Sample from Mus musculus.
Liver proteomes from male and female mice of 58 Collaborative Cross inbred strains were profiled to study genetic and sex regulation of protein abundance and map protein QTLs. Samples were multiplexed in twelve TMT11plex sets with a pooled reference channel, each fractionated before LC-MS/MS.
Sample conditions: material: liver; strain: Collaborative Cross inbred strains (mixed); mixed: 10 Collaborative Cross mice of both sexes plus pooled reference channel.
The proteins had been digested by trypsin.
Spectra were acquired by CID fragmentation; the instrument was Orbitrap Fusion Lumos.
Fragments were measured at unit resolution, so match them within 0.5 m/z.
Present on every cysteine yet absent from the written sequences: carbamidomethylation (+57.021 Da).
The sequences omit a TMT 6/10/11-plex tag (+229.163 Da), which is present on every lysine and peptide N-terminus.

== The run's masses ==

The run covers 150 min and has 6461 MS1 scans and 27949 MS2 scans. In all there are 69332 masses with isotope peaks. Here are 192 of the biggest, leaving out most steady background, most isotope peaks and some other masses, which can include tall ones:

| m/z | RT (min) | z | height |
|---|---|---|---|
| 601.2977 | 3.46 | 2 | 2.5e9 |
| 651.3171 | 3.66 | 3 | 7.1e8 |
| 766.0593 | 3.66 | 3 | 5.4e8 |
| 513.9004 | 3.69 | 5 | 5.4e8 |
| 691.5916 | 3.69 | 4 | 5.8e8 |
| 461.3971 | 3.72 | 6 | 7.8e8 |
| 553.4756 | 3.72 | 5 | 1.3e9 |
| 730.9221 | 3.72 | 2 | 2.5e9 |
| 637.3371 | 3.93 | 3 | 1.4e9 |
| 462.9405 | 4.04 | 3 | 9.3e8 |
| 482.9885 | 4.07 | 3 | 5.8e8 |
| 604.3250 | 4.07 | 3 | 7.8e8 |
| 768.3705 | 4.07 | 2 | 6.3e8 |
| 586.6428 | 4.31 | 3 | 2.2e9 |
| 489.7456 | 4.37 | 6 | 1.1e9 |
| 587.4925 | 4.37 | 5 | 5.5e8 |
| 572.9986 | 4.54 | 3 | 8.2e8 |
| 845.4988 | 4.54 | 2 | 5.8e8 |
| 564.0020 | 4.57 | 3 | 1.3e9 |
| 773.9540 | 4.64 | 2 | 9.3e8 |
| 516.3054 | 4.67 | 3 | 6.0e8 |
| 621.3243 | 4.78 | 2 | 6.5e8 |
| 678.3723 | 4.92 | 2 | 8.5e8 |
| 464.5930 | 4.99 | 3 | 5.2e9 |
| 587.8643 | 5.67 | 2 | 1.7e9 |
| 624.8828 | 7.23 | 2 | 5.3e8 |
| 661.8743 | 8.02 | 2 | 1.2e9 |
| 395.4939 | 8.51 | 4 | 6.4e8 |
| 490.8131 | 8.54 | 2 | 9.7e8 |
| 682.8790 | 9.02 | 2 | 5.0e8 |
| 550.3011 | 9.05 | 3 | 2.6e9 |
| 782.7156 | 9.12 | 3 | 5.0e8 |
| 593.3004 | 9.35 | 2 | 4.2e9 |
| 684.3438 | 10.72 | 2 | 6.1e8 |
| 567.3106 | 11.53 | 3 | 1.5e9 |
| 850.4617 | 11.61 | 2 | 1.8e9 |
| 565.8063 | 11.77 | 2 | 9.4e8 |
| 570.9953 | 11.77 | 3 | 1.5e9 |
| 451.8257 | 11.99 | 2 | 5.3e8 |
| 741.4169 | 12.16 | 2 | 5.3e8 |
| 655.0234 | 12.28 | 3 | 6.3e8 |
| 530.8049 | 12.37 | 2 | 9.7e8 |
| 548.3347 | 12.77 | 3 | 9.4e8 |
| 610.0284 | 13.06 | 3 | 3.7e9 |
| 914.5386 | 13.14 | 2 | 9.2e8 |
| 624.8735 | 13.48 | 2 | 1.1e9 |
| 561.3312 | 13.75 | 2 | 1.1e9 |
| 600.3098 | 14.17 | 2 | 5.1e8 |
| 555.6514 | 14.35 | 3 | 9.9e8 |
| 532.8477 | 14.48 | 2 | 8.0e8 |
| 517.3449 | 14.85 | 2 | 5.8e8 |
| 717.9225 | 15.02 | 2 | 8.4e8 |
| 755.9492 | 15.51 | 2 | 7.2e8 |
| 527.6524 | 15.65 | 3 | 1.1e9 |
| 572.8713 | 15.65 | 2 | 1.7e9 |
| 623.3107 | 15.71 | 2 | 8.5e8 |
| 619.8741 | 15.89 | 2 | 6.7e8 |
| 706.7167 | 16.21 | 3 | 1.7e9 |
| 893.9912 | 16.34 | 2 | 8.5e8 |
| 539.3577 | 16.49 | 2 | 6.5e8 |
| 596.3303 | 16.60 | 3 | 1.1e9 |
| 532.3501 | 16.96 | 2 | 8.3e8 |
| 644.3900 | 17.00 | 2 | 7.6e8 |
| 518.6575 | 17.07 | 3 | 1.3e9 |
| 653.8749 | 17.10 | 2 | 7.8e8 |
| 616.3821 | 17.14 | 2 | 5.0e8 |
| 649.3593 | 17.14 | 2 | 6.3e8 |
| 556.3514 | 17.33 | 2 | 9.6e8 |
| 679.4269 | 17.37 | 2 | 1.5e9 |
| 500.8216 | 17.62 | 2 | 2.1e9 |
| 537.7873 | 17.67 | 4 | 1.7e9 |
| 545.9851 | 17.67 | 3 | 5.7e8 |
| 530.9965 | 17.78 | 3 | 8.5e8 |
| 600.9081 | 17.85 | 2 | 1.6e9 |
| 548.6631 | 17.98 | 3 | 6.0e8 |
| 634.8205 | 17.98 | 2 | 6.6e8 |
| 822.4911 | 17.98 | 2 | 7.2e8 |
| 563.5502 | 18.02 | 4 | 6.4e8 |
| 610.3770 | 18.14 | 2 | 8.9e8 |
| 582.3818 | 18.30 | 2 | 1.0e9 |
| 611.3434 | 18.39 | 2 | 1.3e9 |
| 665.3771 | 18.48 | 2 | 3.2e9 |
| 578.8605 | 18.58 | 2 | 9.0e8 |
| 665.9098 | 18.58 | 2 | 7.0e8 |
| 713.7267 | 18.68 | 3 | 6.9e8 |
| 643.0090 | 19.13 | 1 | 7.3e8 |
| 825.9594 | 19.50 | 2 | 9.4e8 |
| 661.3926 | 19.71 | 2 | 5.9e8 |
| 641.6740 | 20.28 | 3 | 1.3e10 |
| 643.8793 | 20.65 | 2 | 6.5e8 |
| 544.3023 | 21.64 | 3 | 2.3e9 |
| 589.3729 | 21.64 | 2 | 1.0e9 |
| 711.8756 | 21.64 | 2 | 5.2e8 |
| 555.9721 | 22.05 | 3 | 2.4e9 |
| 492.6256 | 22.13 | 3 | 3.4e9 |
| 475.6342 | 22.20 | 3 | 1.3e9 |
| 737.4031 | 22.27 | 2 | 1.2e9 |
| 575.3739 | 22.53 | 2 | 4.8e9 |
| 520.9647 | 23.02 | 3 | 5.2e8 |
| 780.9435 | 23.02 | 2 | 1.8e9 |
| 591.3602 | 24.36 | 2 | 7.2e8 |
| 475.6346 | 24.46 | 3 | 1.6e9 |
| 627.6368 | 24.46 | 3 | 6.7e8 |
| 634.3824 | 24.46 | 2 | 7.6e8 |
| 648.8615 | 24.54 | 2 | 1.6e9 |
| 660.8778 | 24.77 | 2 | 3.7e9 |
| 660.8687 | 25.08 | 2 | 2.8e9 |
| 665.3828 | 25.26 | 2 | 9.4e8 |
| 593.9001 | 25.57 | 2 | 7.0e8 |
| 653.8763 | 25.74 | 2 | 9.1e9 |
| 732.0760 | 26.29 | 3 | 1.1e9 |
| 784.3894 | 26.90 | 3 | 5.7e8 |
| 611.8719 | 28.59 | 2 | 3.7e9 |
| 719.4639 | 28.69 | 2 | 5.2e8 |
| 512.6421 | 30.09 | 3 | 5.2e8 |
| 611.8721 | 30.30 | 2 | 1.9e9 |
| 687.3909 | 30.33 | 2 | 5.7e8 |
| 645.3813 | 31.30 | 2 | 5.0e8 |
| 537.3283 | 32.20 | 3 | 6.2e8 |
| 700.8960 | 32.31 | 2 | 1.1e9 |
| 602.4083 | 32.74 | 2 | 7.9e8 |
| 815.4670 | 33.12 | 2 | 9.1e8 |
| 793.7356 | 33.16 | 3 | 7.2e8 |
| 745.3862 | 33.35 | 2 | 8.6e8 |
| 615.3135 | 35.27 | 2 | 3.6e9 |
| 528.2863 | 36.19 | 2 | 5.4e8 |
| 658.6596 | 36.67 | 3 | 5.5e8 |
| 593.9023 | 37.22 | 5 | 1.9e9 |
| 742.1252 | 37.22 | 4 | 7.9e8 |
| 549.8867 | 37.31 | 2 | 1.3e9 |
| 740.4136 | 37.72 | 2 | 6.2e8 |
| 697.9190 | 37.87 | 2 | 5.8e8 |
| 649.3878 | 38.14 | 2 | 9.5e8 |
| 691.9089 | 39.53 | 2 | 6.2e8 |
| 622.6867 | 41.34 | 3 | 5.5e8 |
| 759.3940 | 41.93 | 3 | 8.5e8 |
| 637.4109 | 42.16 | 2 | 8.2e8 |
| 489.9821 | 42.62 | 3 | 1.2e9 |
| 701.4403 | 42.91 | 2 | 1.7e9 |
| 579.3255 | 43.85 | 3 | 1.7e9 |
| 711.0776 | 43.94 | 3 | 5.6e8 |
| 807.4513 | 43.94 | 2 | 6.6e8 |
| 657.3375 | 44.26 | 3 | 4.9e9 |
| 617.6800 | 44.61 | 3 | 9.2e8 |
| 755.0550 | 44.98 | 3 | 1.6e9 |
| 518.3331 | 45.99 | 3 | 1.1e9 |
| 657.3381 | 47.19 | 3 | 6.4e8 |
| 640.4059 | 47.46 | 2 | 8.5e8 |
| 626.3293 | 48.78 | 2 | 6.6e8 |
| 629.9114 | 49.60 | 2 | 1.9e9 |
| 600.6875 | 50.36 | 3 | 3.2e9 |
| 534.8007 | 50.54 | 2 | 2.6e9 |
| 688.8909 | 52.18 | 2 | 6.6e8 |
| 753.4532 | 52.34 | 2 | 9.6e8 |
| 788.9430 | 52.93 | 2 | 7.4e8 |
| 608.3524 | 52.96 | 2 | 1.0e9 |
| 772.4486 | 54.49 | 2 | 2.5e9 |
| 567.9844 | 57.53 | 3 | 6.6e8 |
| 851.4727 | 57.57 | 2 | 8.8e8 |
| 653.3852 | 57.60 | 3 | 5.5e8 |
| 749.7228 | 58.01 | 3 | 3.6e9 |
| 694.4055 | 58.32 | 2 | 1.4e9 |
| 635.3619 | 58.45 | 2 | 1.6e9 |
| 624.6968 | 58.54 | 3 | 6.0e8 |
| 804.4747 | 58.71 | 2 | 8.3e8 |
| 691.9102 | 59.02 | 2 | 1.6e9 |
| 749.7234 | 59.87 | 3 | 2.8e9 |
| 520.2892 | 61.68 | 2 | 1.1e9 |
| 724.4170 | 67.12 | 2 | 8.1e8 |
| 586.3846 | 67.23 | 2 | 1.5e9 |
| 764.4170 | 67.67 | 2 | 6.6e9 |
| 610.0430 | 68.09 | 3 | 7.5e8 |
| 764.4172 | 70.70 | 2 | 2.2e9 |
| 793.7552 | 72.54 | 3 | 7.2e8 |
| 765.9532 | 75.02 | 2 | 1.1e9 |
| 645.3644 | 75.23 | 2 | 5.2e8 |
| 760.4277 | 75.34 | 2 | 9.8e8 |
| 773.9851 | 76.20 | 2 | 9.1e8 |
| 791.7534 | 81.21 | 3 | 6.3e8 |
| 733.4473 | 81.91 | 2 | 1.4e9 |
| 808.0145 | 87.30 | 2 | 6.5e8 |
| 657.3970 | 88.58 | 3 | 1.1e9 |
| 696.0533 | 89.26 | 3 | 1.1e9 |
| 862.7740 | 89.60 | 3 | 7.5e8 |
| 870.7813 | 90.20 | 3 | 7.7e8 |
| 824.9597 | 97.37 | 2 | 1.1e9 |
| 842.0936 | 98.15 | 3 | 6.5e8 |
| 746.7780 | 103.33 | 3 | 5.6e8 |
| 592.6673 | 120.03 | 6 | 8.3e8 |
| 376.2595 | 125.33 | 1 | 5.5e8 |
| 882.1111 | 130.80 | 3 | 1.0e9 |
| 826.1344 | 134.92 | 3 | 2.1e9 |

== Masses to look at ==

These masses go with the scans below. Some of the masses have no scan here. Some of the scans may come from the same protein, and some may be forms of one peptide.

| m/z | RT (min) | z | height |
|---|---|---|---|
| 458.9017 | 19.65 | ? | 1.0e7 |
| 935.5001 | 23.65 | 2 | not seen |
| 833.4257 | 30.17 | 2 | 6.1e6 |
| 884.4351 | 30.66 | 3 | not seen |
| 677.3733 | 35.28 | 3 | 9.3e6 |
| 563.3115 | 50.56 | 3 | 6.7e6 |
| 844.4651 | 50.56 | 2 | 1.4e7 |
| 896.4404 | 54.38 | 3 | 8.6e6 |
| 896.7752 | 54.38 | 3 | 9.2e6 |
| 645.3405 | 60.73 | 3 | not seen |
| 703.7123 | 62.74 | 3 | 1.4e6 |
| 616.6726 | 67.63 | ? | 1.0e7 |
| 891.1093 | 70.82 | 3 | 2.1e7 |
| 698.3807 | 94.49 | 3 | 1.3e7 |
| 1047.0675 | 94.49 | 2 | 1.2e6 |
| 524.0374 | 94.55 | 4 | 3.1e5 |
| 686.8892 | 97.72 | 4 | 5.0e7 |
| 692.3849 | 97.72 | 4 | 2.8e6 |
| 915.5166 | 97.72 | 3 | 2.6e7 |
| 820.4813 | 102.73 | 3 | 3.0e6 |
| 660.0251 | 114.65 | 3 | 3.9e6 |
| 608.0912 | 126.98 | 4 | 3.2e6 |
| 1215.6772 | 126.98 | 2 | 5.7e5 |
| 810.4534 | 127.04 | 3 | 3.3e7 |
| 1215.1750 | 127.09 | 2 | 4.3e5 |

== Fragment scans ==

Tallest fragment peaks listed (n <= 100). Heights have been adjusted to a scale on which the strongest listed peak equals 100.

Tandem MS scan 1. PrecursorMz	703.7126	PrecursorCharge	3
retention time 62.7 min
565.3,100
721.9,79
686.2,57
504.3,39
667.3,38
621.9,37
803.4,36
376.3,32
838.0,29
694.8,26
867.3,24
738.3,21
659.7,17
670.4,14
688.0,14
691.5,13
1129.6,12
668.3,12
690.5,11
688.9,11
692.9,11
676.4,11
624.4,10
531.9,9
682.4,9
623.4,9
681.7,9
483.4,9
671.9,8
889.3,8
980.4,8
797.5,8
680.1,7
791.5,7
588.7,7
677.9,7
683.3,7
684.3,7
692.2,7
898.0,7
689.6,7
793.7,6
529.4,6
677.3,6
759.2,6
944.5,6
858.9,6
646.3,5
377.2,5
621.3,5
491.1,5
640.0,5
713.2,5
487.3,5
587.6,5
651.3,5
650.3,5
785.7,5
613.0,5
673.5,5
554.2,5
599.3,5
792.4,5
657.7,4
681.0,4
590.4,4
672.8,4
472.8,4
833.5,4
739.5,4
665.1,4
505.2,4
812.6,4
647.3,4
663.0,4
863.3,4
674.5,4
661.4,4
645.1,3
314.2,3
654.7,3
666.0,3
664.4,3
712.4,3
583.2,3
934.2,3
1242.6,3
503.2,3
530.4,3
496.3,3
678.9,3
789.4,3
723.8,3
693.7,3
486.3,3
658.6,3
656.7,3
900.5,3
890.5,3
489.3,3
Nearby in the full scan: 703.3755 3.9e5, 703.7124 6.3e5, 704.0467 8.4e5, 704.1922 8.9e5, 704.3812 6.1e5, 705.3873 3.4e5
Top candidate: GPVAGWM[+15.9949]NALEAYQK [99%]
Source protein: Cytosolic non-specific dipeptidase (Cndp2, Q9D1A2)
Interpreted peaks: 565.3 b9^2, 721.9 b12^2, 686.2 b11^2, 504.3 y2, 667.3 y3, 621.9 b10^2, 803.4 b13^2, 376.3 y1, 867.3 y5 or b14^2, 738.3 y4, 1129.6 b9, 668.3 y3 iso1, 483.4 b3, 944.5 b7, 377.2 y1 iso1, 650.3 y3-NH3, 554.2 b4, 739.5 y4 iso1, 505.2 y2 iso1, 1242.6 b10, 486.3 y2-H2O

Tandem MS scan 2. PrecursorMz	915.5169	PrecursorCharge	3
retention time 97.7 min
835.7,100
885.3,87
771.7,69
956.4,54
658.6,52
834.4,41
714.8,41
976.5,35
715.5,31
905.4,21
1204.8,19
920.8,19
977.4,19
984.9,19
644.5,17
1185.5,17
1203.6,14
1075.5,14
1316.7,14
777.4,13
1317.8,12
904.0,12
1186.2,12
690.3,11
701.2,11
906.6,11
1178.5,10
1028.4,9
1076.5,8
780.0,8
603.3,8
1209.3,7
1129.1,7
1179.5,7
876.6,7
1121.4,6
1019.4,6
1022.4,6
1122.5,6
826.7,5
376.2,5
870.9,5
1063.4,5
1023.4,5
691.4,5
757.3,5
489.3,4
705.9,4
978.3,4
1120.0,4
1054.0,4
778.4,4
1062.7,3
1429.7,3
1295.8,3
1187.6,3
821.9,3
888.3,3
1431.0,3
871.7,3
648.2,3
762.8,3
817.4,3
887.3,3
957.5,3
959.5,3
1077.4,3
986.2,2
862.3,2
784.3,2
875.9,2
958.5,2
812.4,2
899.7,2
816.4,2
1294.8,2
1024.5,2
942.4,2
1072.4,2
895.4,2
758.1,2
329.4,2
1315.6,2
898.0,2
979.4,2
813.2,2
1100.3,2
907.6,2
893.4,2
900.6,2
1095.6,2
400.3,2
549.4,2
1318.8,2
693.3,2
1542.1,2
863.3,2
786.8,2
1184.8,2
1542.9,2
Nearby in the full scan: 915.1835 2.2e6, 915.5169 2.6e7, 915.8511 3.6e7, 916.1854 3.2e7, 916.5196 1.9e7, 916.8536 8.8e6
Top candidate: VAFTGSTEVGHLIQVAAGSSNLK [99%]
Source protein: Aldehyde dehydrogenase, mitochondrial (Aldh2, P47738)
Interpreted peaks: 835.7 b14^2, 885.3 b15^2, 771.7 b13^2, 956.4 b17^2, 658.6 b11^2 or y11^2, 834.4 y6, 714.8 b12^2, 976.5 y8, 715.5 y12^2, 905.4 y7, 920.8 b16^2, 977.4 y8 iso1, 984.9 b18^2, 1185.5 b22^2 or y10-H2O, 1203.6 y10, 1075.5 y9, 1316.7 y11, 777.4 y5, 1317.8 y11 iso1, 690.3 y4, 906.6 y7 iso1, 1178.5 b10, 1028.4 b19^2, 1076.5 y9 iso1, 603.3 y3, 1179.5 b10 iso1, 1121.4 b9, 1022.4 b8, 376.2 y1, 1023.4 b8 iso1, 691.4 y4 iso1, 489.3 y2, 778.4 y5 iso1, 1429.7 y12, 648.2 b4, 817.4 y6-NH3, 959.5 y8-NH3, 812.4 y14^2, 816.4 y6-H2O, 1315.6 b11, 893.4 b7

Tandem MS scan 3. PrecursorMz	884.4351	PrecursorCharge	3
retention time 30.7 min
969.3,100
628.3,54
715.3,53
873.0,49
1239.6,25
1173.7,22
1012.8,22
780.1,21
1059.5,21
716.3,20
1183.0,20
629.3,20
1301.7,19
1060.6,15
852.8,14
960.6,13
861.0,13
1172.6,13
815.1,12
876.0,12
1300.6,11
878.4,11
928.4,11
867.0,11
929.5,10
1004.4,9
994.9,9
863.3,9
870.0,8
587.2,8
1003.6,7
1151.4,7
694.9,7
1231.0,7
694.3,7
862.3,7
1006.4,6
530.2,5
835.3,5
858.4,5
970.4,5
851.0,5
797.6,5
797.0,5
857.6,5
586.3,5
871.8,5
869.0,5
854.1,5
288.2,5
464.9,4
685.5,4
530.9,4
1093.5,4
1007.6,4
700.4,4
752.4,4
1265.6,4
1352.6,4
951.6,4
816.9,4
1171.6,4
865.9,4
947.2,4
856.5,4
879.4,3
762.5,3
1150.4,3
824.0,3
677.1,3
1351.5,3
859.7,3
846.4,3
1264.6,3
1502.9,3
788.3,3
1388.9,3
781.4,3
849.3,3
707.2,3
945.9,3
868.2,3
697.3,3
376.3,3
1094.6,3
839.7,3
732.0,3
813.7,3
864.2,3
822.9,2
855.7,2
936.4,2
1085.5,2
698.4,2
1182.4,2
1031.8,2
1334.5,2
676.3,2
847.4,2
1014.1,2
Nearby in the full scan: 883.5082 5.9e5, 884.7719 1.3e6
Top candidate: EVQNDLMLQSNGSQYSPNEIR [99%]
Source protein: Leucine-rich repeat and calponin homology domain-containing protein 1 (Lrch1, P62046)
Interpreted peaks: 969.3 b15^2, 628.3 y5, 715.3 y6, 1173.7 b19-H2O^2, 1012.8 b16^2, 780.1 b12^2, 1059.5 b7, 716.3 y6 iso1, 1183.0 b19^2, 629.3 y5 iso1, 1060.6 b7 iso1, 1172.6 b8, 1300.6 b9, 878.4 y7, 928.4 b6, 1006.4 y8, 797.0 y14^2, 586.3 b3, 288.2 y2, 1093.5 y9, 1007.6 y8 iso1, 700.4 b4, 879.4 y7 iso1, 1351.5 y12, 1264.6 y11, 697.3 y6-H2O, 1094.6 y9 iso1, 676.3 y12^2

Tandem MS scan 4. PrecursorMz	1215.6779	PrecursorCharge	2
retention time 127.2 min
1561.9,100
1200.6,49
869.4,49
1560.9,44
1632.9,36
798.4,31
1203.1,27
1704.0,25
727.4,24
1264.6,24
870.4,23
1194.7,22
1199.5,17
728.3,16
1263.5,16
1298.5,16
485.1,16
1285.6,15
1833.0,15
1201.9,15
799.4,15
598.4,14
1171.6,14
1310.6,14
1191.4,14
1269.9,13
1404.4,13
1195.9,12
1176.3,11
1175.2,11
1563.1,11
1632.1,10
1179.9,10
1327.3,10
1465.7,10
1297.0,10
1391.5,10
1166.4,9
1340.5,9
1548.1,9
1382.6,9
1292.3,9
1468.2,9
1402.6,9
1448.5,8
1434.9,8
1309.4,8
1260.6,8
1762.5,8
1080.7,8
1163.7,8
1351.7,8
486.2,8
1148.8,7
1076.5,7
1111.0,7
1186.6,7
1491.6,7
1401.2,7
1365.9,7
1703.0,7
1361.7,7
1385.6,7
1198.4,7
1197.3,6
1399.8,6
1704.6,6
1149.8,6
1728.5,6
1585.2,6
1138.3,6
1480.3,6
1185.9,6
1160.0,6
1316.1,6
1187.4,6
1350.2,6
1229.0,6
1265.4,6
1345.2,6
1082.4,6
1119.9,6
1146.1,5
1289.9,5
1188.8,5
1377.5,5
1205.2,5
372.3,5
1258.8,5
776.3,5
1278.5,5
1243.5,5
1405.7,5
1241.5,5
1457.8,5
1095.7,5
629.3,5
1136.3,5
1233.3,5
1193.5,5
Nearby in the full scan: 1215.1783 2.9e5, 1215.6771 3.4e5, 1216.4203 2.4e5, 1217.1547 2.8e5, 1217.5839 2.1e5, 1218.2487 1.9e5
Top candidate: AALLEAAPSLPSGFVVLASCAR with an M+1 precursor [90%]
Source protein: Sedoheptulokinase (Shpk, Q9D5J6)
Interpreted peaks: 869.4 b7, 1560.9 y15, 798.4 b6, 727.4 b5, 870.4 b7 iso1, 1263.5 y12, 799.4 b6 iso1, 598.4 b4, 1166.4 y11, 1148.8 b10-H2O, 1703.0 y17, 1149.8 b10-H2O iso1, 372.3 b2, 776.3 y7

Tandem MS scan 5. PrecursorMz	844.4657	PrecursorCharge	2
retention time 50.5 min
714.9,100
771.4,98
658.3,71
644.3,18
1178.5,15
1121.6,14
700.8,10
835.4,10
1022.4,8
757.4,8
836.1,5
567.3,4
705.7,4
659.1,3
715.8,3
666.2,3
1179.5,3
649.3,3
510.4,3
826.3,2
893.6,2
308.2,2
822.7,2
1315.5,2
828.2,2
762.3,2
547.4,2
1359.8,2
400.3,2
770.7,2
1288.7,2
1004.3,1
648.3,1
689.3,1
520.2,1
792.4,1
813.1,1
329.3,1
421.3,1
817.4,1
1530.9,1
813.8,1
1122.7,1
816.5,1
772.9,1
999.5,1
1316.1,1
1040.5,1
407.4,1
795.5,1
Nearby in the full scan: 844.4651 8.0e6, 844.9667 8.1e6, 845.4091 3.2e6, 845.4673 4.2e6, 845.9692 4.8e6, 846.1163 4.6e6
Relative to scan 2, the neutral mass is about 1056.61 Da lighter. The peaks in common include scan 2's b7, b8, b9, b10, b12^2 and b13^2.
Top candidate: VAFTGSTEVGHLIQ [99%]
Source protein: Aldehyde dehydrogenase, mitochondrial (Aldh2, P47738) (or a close relative)
Interpreted peaks: 714.9 b12^2, 771.4 b13^2, 658.3 b11^2, 1178.5 b10, 1121.6 b9, 835.4 precursor-H2O^2, 1022.4 b8, 567.3 y5, 666.2 y6, 1179.5 b10 iso1, 649.3 y6-NH3, 510.4 y4, 893.6 b7, 1122.7 b9 iso1

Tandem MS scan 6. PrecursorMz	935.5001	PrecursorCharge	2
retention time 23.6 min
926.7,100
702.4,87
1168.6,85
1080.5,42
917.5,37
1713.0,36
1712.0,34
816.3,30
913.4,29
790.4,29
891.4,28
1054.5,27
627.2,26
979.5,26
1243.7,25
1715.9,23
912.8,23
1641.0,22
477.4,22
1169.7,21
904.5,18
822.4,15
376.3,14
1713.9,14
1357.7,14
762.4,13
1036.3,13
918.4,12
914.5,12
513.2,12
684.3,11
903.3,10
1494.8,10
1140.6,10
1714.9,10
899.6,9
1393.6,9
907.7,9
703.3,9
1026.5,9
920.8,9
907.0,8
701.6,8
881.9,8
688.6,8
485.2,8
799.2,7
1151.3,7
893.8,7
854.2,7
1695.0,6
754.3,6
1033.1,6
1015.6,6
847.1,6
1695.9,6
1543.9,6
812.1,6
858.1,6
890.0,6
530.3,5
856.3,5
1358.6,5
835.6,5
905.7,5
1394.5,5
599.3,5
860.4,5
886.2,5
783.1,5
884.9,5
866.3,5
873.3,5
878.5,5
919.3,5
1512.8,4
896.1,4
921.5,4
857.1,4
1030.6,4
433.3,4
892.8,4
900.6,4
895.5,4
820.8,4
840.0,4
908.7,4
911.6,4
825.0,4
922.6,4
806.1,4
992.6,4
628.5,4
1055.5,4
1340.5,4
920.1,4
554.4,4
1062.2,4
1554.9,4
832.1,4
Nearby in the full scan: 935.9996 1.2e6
Top candidate: PWNYTYNPQTK [99%]
Source protein: Glycogenin-1 (Gyg1, Q9R062)
Interpreted peaks: 926.7 precursor-H2O^2, 702.4 y4, 1168.6 b7, 1080.5 y7, 816.3 y5, 790.4 b4, 891.4 b5, 1054.5 b6, 627.2 b3, 979.5 y6, 1243.7 y8, 477.4 y2, 1169.7 b7 iso1, 376.3 y1, 1357.7 y9, 762.4 a4, 1036.3 b6-H2O, 513.2 b2, 684.3 y4-H2O, 1494.8 b10, 1140.6 a7, 1393.6 b9, 703.3 y4 iso1, 1026.5 a6, 485.2 a2, 1543.9 y10, 1358.6 y9 iso1, 1394.5 b9 iso1, 599.3 a3, 1055.5 b6 iso1

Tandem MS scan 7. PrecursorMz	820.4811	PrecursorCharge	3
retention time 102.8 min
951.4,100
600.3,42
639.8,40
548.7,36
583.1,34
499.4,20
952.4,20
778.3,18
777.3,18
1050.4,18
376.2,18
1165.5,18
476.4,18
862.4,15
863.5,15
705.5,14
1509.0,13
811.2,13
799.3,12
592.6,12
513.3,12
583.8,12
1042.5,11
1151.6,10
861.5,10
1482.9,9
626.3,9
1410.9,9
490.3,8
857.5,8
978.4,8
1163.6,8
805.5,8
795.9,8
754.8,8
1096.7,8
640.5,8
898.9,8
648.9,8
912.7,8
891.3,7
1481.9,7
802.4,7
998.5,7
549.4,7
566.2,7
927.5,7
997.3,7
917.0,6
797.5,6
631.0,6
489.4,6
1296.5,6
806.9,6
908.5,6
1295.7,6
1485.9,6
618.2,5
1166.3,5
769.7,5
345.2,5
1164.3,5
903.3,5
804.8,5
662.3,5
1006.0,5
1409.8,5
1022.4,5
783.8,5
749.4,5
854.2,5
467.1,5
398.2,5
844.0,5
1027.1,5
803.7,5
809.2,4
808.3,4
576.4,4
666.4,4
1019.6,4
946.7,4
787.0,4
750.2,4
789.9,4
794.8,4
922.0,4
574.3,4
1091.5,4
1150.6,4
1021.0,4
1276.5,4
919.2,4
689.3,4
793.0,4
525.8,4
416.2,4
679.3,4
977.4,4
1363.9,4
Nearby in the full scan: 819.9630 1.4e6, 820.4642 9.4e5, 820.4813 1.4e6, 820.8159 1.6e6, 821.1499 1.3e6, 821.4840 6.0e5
Top candidate: GEALPNGEVSLLVPDLIHK [99%]
Source protein: Predicted gene 7694 (Gm7694, J3QNH8)
Interpreted peaks: 951.4 y6, 600.3 b4, 639.8 b11-H2O^2, 548.7 b9^2, 583.1 b10-H2O^2, 499.4 b8^2, 952.4 y6 iso1, 1050.4 y7, 376.2 y1, 1165.5 b10-H2O, 476.4 y6^2, 705.5 b12^2, 1509.0 b13, 811.2 b6, 592.6 b10^2, 513.3 y2, 1042.5 b18^2, 861.5 b15^2, 626.3 y3, 978.4 y16-H2O^2 or y16-NH3^2, 1163.6 y8, 1296.5 b11, 1166.3 b10-H2O iso1, 1409.8 b12, 398.2 b2-H2O, 416.2 b2, 1363.9 y10

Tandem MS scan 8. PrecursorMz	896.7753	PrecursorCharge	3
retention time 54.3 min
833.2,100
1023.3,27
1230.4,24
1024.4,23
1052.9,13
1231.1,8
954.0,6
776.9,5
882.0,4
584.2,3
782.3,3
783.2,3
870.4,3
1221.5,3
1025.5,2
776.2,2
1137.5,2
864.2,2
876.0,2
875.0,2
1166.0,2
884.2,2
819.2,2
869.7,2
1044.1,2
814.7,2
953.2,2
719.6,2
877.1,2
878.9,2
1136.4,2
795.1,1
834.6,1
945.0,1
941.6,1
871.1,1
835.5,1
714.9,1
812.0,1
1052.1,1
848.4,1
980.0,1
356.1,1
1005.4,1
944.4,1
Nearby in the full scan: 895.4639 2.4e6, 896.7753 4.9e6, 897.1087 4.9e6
Top candidate: M[+15.9949]LSHDPDPNGELLPGSPTPEEPI with an M+1 precursor [75%]; or M[+15.9949]LSHDPDPN[+0.9840]GELLPGSPTPEEPI [10%]
Source protein: Monocarboxylate transporter 8 (Slc16a2, O70324)
Interpreted peaks (best match): 833.2 b13^2, 1023.3 y10 or b7-H2O, 1230.4 b21^2, 1052.9 b18^2, 584.2 y5, 782.3 y7, 776.2 b12^2, 1166.0 b20^2

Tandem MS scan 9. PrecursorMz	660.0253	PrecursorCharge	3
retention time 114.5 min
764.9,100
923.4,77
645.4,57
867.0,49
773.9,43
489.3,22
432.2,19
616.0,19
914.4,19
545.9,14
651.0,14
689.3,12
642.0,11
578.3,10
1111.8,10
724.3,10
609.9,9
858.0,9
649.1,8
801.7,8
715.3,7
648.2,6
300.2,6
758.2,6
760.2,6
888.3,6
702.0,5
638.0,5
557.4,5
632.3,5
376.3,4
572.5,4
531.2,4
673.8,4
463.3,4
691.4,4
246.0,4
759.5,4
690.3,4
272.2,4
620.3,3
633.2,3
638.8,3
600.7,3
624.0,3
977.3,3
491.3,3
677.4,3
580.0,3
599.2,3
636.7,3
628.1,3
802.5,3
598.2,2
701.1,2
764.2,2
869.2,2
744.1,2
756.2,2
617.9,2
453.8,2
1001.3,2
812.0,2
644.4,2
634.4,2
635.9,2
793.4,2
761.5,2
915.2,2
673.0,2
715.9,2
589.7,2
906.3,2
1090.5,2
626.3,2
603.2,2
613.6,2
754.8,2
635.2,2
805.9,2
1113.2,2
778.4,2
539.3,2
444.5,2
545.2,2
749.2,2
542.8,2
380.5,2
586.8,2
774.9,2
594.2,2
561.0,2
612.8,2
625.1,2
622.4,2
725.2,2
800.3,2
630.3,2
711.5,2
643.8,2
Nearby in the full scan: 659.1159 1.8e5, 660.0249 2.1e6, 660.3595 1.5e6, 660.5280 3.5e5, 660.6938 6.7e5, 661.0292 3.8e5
Top candidate: ANYLSQALQAGTVWIN [90%]
Source protein: Aldehyde dehydrogenase, mitochondrial (Aldh2, P47738)
Interpreted peaks: 764.9 b13-H2O^2, 923.4 b15^2, 645.4 b10^2, 867.0 b14^2, 773.9 b13^2, 489.3 b7^2, 432.2 y3, 914.4 b15-H2O^2, 545.9 b8^2, 689.3 y6, 578.3 b3, 724.3 b12^2, 609.9 b9^2, 858.0 b14-H2O^2, 632.3 y5, 531.2 y4, 691.4 b4, 246.0 y2, 690.3 y6 iso1

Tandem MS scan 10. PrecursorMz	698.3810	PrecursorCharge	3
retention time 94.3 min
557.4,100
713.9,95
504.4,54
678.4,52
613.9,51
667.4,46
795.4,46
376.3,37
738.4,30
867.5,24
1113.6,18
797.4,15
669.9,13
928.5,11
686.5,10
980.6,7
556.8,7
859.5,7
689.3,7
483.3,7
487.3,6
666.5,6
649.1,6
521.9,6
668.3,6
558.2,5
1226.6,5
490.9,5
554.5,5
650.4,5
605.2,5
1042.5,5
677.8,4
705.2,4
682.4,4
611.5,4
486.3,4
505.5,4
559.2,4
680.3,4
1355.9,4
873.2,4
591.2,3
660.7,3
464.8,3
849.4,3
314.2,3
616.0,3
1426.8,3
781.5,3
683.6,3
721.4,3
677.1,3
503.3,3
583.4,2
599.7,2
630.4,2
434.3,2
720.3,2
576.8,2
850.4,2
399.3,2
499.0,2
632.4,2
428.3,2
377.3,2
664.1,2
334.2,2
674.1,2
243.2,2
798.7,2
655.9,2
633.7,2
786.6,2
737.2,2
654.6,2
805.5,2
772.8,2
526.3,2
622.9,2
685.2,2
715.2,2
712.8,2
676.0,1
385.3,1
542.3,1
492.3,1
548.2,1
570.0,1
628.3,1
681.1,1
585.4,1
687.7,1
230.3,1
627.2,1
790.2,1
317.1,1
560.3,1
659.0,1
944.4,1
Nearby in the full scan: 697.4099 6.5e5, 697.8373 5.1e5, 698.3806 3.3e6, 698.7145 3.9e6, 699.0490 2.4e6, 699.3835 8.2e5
Relative to scan 1, the neutral mass is about 15.99 Da lighter. Shared peaks include scan 1's b3, b4, y1, y2, y3 and y4. Shifted by that mass, divided by the ion's charge: that scan's b7 to 928.5, b9 to 1113.6, b9^2 to 557.4, b10 to 1226.6, b10^2 to 613.9.
Top candidate: GPVAGWMNALEAYQK [99%]
Source protein: Cytosolic non-specific dipeptidase (Cndp2, Q9D1A2)
Interpreted peaks: 557.4 b9^2, 713.9 b12^2, 504.4 y2, 678.4 b11^2, 613.9 b10^2, 667.4 y3, 795.4 b13^2, 376.3 y1, 738.4 y4, 867.5 y5, 1113.6 b9, 797.4 b6, 928.5 b7, 980.6 y6, 859.5 b14^2, 483.3 b3, 487.3 y2-NH3, 521.9 b8^2, 668.3 y3 iso1, 1226.6 b10, 490.9 y6^2, 554.5 b4, 650.4 y3-NH3, 1042.5 b8, 611.5 b5, 486.3 y2-H2O, 505.5 y2 iso1, 464.8 b7^2, 849.4 y5-H2O, 1426.8 b12, 721.4 y4-NH3, 434.3 y5^2, 377.3 y1 iso1

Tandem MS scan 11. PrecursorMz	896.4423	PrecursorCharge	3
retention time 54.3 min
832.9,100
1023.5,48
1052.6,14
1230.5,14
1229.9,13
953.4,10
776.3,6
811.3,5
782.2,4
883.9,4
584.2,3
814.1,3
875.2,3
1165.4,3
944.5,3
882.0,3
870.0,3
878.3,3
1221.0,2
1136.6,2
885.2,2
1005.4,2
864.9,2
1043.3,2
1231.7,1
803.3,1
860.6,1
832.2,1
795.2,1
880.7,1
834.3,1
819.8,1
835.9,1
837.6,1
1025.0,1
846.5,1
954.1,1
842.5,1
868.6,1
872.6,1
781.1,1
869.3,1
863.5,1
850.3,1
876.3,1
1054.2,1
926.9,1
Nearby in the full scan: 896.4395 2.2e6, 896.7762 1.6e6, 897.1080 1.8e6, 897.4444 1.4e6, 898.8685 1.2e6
Top candidate: M[+15.9949]LSHDPDPNGELLPGSPTPEEPI [90%]
Source protein: Monocarboxylate transporter 8 (Slc16a2, O70324)
Interpreted peaks: 832.9 b13^2, 1023.5 y10, 1052.6 b18^2, 1230.5 b21^2, 953.4 b16^2, 776.3 b12^2, 811.3 b5-H2O, 584.2 y5, 1165.4 b20^2, 944.5 b16-H2O^2, 1221.0 b21-H2O^2, 1136.6 y11, 1005.4 y10-H2O

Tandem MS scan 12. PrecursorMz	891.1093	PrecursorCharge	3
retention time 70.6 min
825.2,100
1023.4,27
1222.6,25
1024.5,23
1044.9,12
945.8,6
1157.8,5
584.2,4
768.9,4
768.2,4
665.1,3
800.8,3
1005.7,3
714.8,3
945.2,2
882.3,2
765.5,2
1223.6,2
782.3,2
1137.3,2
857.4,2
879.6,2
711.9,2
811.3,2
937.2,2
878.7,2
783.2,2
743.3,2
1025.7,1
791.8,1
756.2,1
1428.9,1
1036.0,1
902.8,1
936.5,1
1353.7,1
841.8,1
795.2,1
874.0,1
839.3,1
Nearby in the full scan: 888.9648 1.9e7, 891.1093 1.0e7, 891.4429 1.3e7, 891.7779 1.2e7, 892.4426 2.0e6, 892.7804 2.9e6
Relative to scan 11, this peptide measures about 16.00 Da lighter. Shared peaks include that scan's y5 and y10. Moved by the same mass, divided by the ion's charge: scan 11's b12^2 to 768.2, b13^2 to 825.2, b16^2 to 945.8, b18^2 to 1044.9, b20^2 to 1157.8.
Top candidate: MLSHDPDPNGELLPGSPTPEEPI [90%]
Source protein: Monocarboxylate transporter 8 (Slc16a2, O70324)
Interpreted peaks: 825.2 b13^2, 1023.4 y10, 1222.6 b21^2, 1044.9 b18^2, 945.8 b16^2, 1157.8 b20^2, 584.2 y5, 768.2 b12^2, 882.3 a6

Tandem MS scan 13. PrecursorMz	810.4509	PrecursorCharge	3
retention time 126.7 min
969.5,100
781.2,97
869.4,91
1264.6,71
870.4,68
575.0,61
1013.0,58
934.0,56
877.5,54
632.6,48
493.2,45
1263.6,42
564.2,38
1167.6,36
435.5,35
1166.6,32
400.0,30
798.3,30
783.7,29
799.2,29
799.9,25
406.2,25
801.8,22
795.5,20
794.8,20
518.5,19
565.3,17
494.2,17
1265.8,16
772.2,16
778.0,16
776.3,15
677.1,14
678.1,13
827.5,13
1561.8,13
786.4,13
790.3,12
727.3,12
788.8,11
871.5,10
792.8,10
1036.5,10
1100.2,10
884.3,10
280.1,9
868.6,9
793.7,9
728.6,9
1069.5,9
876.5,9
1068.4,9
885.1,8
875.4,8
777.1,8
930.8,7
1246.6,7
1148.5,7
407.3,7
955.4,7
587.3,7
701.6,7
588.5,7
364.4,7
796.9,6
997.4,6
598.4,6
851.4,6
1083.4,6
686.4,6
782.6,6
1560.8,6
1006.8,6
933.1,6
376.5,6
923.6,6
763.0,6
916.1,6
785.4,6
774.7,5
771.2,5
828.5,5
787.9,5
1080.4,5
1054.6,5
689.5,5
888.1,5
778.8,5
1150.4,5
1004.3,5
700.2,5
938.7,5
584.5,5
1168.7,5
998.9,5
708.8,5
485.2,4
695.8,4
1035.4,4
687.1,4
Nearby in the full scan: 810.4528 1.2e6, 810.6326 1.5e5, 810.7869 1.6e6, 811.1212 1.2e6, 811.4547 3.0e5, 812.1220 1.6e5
Top candidate: AALLEAAPSLPSGFVVLASCAR [99%]
Source protein: Sedoheptulokinase (Shpk, Q9D5J6)
Interpreted peaks: 969.5 b18^2, 781.2 y15^2, 869.4 b7, 1013.0 b19^2, 934.0 b17^2, 877.5 b16^2, 632.6 b11^2 or y12^2, 493.2 y4, 1263.6 y12, 564.2 y5, 1166.6 b10 or y11, 406.2 y3, 565.3 y5 iso1, 494.2 y4 iso1, 778.0 b14^2, 776.3 y7, 677.1 y6, 827.5 b15^2, 727.3 b5, 875.4 y8, 777.1 y7 iso1, 1246.6 y12-NH3, 407.3 y3 iso1, 598.4 b4, 1560.8 y15, 485.2 b3

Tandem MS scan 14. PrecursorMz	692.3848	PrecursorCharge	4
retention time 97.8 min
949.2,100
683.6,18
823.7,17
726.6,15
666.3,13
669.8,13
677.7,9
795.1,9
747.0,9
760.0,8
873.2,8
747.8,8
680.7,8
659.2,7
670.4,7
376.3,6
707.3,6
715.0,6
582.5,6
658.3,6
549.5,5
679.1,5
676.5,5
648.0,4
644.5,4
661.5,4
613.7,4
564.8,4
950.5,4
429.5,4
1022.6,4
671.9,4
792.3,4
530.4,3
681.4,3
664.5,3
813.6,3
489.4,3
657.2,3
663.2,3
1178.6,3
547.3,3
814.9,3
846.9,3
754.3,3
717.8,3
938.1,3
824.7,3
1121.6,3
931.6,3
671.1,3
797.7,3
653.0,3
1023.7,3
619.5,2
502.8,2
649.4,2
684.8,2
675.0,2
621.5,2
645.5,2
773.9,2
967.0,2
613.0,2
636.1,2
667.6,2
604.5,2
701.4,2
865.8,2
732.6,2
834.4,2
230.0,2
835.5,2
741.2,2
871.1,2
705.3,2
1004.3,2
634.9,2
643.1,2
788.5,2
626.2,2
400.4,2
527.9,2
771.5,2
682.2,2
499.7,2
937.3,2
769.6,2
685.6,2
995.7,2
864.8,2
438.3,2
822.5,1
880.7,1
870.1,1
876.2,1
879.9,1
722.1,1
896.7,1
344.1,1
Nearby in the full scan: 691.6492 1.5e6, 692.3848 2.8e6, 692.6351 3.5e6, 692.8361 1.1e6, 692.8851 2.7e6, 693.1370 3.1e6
Top candidate: no peptide assigned

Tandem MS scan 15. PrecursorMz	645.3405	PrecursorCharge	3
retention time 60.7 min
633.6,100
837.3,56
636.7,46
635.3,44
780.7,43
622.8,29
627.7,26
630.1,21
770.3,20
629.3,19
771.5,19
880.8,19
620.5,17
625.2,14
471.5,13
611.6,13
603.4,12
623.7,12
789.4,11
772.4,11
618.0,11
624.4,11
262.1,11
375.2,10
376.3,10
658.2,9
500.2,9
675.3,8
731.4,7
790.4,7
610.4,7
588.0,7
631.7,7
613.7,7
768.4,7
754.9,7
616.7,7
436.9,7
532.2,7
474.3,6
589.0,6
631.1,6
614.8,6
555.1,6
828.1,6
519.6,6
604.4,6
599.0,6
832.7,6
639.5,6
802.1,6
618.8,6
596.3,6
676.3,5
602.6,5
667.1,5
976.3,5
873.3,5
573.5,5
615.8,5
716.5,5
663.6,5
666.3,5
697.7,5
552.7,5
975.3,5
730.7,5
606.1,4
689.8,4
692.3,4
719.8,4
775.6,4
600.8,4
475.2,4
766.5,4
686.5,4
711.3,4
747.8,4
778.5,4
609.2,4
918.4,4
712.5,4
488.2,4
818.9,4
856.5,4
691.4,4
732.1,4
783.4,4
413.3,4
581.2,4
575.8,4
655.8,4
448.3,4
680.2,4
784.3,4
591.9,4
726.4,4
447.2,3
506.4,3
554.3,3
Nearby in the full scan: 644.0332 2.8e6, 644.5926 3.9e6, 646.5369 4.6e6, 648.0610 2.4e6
Top candidate: EEVALTSGEWEVLSR [90%]
Source protein: Dipeptidyl peptidase 9 (Dpp9, Q8BVG4)
Interpreted peaks: 837.3 b13^2, 780.7 b12^2, 880.8 b14^2, 471.5 b7-H2O^2, 603.4 y5, 789.4 y6, 262.1 y2, 375.2 y3, 658.2 b4, 790.4 y6 iso1, 474.3 y4, 604.4 y5 iso1, 918.4 y7

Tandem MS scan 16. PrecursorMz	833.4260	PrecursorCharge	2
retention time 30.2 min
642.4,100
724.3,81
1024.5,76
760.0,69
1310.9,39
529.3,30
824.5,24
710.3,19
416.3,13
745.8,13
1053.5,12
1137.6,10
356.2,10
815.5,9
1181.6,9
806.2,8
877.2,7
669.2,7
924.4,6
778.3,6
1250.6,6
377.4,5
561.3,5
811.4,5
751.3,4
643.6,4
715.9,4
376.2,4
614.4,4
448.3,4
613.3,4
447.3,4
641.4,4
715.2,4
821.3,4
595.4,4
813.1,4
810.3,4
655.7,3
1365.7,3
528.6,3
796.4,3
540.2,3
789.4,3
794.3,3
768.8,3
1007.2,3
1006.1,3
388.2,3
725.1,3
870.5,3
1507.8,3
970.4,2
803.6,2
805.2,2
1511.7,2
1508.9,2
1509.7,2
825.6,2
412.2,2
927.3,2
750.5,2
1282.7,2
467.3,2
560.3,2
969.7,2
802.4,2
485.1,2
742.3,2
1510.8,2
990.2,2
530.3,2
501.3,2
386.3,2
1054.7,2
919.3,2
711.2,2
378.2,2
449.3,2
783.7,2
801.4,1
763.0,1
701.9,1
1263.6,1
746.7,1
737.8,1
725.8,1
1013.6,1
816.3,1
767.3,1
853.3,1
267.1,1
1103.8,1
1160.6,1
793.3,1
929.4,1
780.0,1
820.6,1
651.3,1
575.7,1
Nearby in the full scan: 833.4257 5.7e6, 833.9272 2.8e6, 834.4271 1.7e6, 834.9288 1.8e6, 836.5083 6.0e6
Top candidate: WLIPGQEQEHAE [99%]
Source protein: Thioredoxin domain-containing protein 15 (Txndc15, Q6P6J9)
Interpreted peaks: 642.4 b3, 724.3 b10^2 or y6-H2O, 1024.5 y9, 760.0 b11^2, 1310.9 b9, 529.3 b2, 824.5 precursor-H2O^2, 416.3 b1, 1053.5 b7, 1137.6 y10, 356.2 y3, 1181.6 b8, 924.4 b6, 778.3 b5-H2O, 1250.6 y11, 643.6 b3 iso1, 614.4 a3, 613.3 y5, 595.4 y5-H2O, 796.4 b5, 388.2 a1, 870.5 y7, 927.3 y8, 1282.7 a9, 467.3 y4-H2O, 485.1 y4, 742.3 y6, 530.3 b2 iso1, 1054.7 b7 iso1

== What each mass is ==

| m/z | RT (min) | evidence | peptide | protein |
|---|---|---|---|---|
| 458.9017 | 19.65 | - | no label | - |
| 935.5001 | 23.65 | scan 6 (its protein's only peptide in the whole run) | PWNYTYNPQTK | Gyg1 (rests on one peptide) |
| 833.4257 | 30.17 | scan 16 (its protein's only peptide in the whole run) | WLIPGQEQEHAE | Txndc15 (rests on one peptide) |
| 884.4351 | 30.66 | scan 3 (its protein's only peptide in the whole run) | EVQNDLMLQSNGSQYSPNEIR | Lrch1 (rests on one peptide) |
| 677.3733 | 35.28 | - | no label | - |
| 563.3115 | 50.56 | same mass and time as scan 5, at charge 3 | VAFTGSTEVGHLIQ | Aldh2 (or a close relative) |
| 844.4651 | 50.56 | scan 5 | VAFTGSTEVGHLIQ | Aldh2 (or a close relative) |
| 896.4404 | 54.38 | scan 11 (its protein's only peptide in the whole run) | M[+15.9949]LSHDPDPNGELLPGSPTPEEPI | Slc16a2 (rests on one peptide) |
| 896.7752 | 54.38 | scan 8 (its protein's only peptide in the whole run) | M[+15.9949]LSHDPDPNGELLPGSPTPEEPI with an M+1 precursor (uncertain) | Slc16a2 (rests on one peptide) |
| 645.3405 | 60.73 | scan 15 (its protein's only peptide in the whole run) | EEVALTSGEWEVLSR | Dpp9 (rests on one peptide) |
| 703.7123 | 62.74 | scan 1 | GPVAGWM[+15.9949]NALEAYQK | Cndp2 |
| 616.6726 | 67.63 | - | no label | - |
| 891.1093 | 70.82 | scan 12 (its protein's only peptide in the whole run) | MLSHDPDPNGELLPGSPTPEEPI | Slc16a2 (rests on one peptide) |
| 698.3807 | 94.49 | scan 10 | GPVAGWMNALEAYQK | Cndp2 |
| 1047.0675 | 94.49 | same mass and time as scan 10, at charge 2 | GPVAGWMNALEAYQK | Cndp2 |
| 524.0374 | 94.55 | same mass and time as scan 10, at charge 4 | GPVAGWMNALEAYQK | Cndp2 |
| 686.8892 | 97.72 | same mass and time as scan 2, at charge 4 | VAFTGSTEVGHLIQVAAGSSNLK | Aldh2 |
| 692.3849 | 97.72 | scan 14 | no label | - |
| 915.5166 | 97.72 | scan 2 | VAFTGSTEVGHLIQVAAGSSNLK | Aldh2 |
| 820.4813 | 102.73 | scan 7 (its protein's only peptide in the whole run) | GEALPNGEVSLLVPDLIHK | Predicted gene 7694 (J3QNH8) (rests on one peptide) |
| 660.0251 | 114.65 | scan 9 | ANYLSQALQAGTVWIN | Aldh2 |
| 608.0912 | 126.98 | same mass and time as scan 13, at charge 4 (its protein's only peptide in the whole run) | AALLEAAPSLPSGFVVLASCAR | Shpk (rests on one peptide) |
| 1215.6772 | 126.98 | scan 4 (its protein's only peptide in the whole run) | AALLEAAPSLPSGFVVLASCAR with an M+1 precursor | Shpk (rests on one peptide) |
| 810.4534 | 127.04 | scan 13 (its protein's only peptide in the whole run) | AALLEAAPSLPSGFVVLASCAR | Shpk (rests on one peptide) |
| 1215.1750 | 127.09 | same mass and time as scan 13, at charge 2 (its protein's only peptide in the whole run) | AALLEAAPSLPSGFVVLASCAR | Shpk (rests on one peptide) |

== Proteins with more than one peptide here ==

- Scans 2, 5 and 9: 3 peptides of Aldehyde dehydrogenase, mitochondrial (Aldh2, P47738). These scans cover residues 260-282 and 458-473 of its 519 residues. 1 of the peptides could also come from a close relative.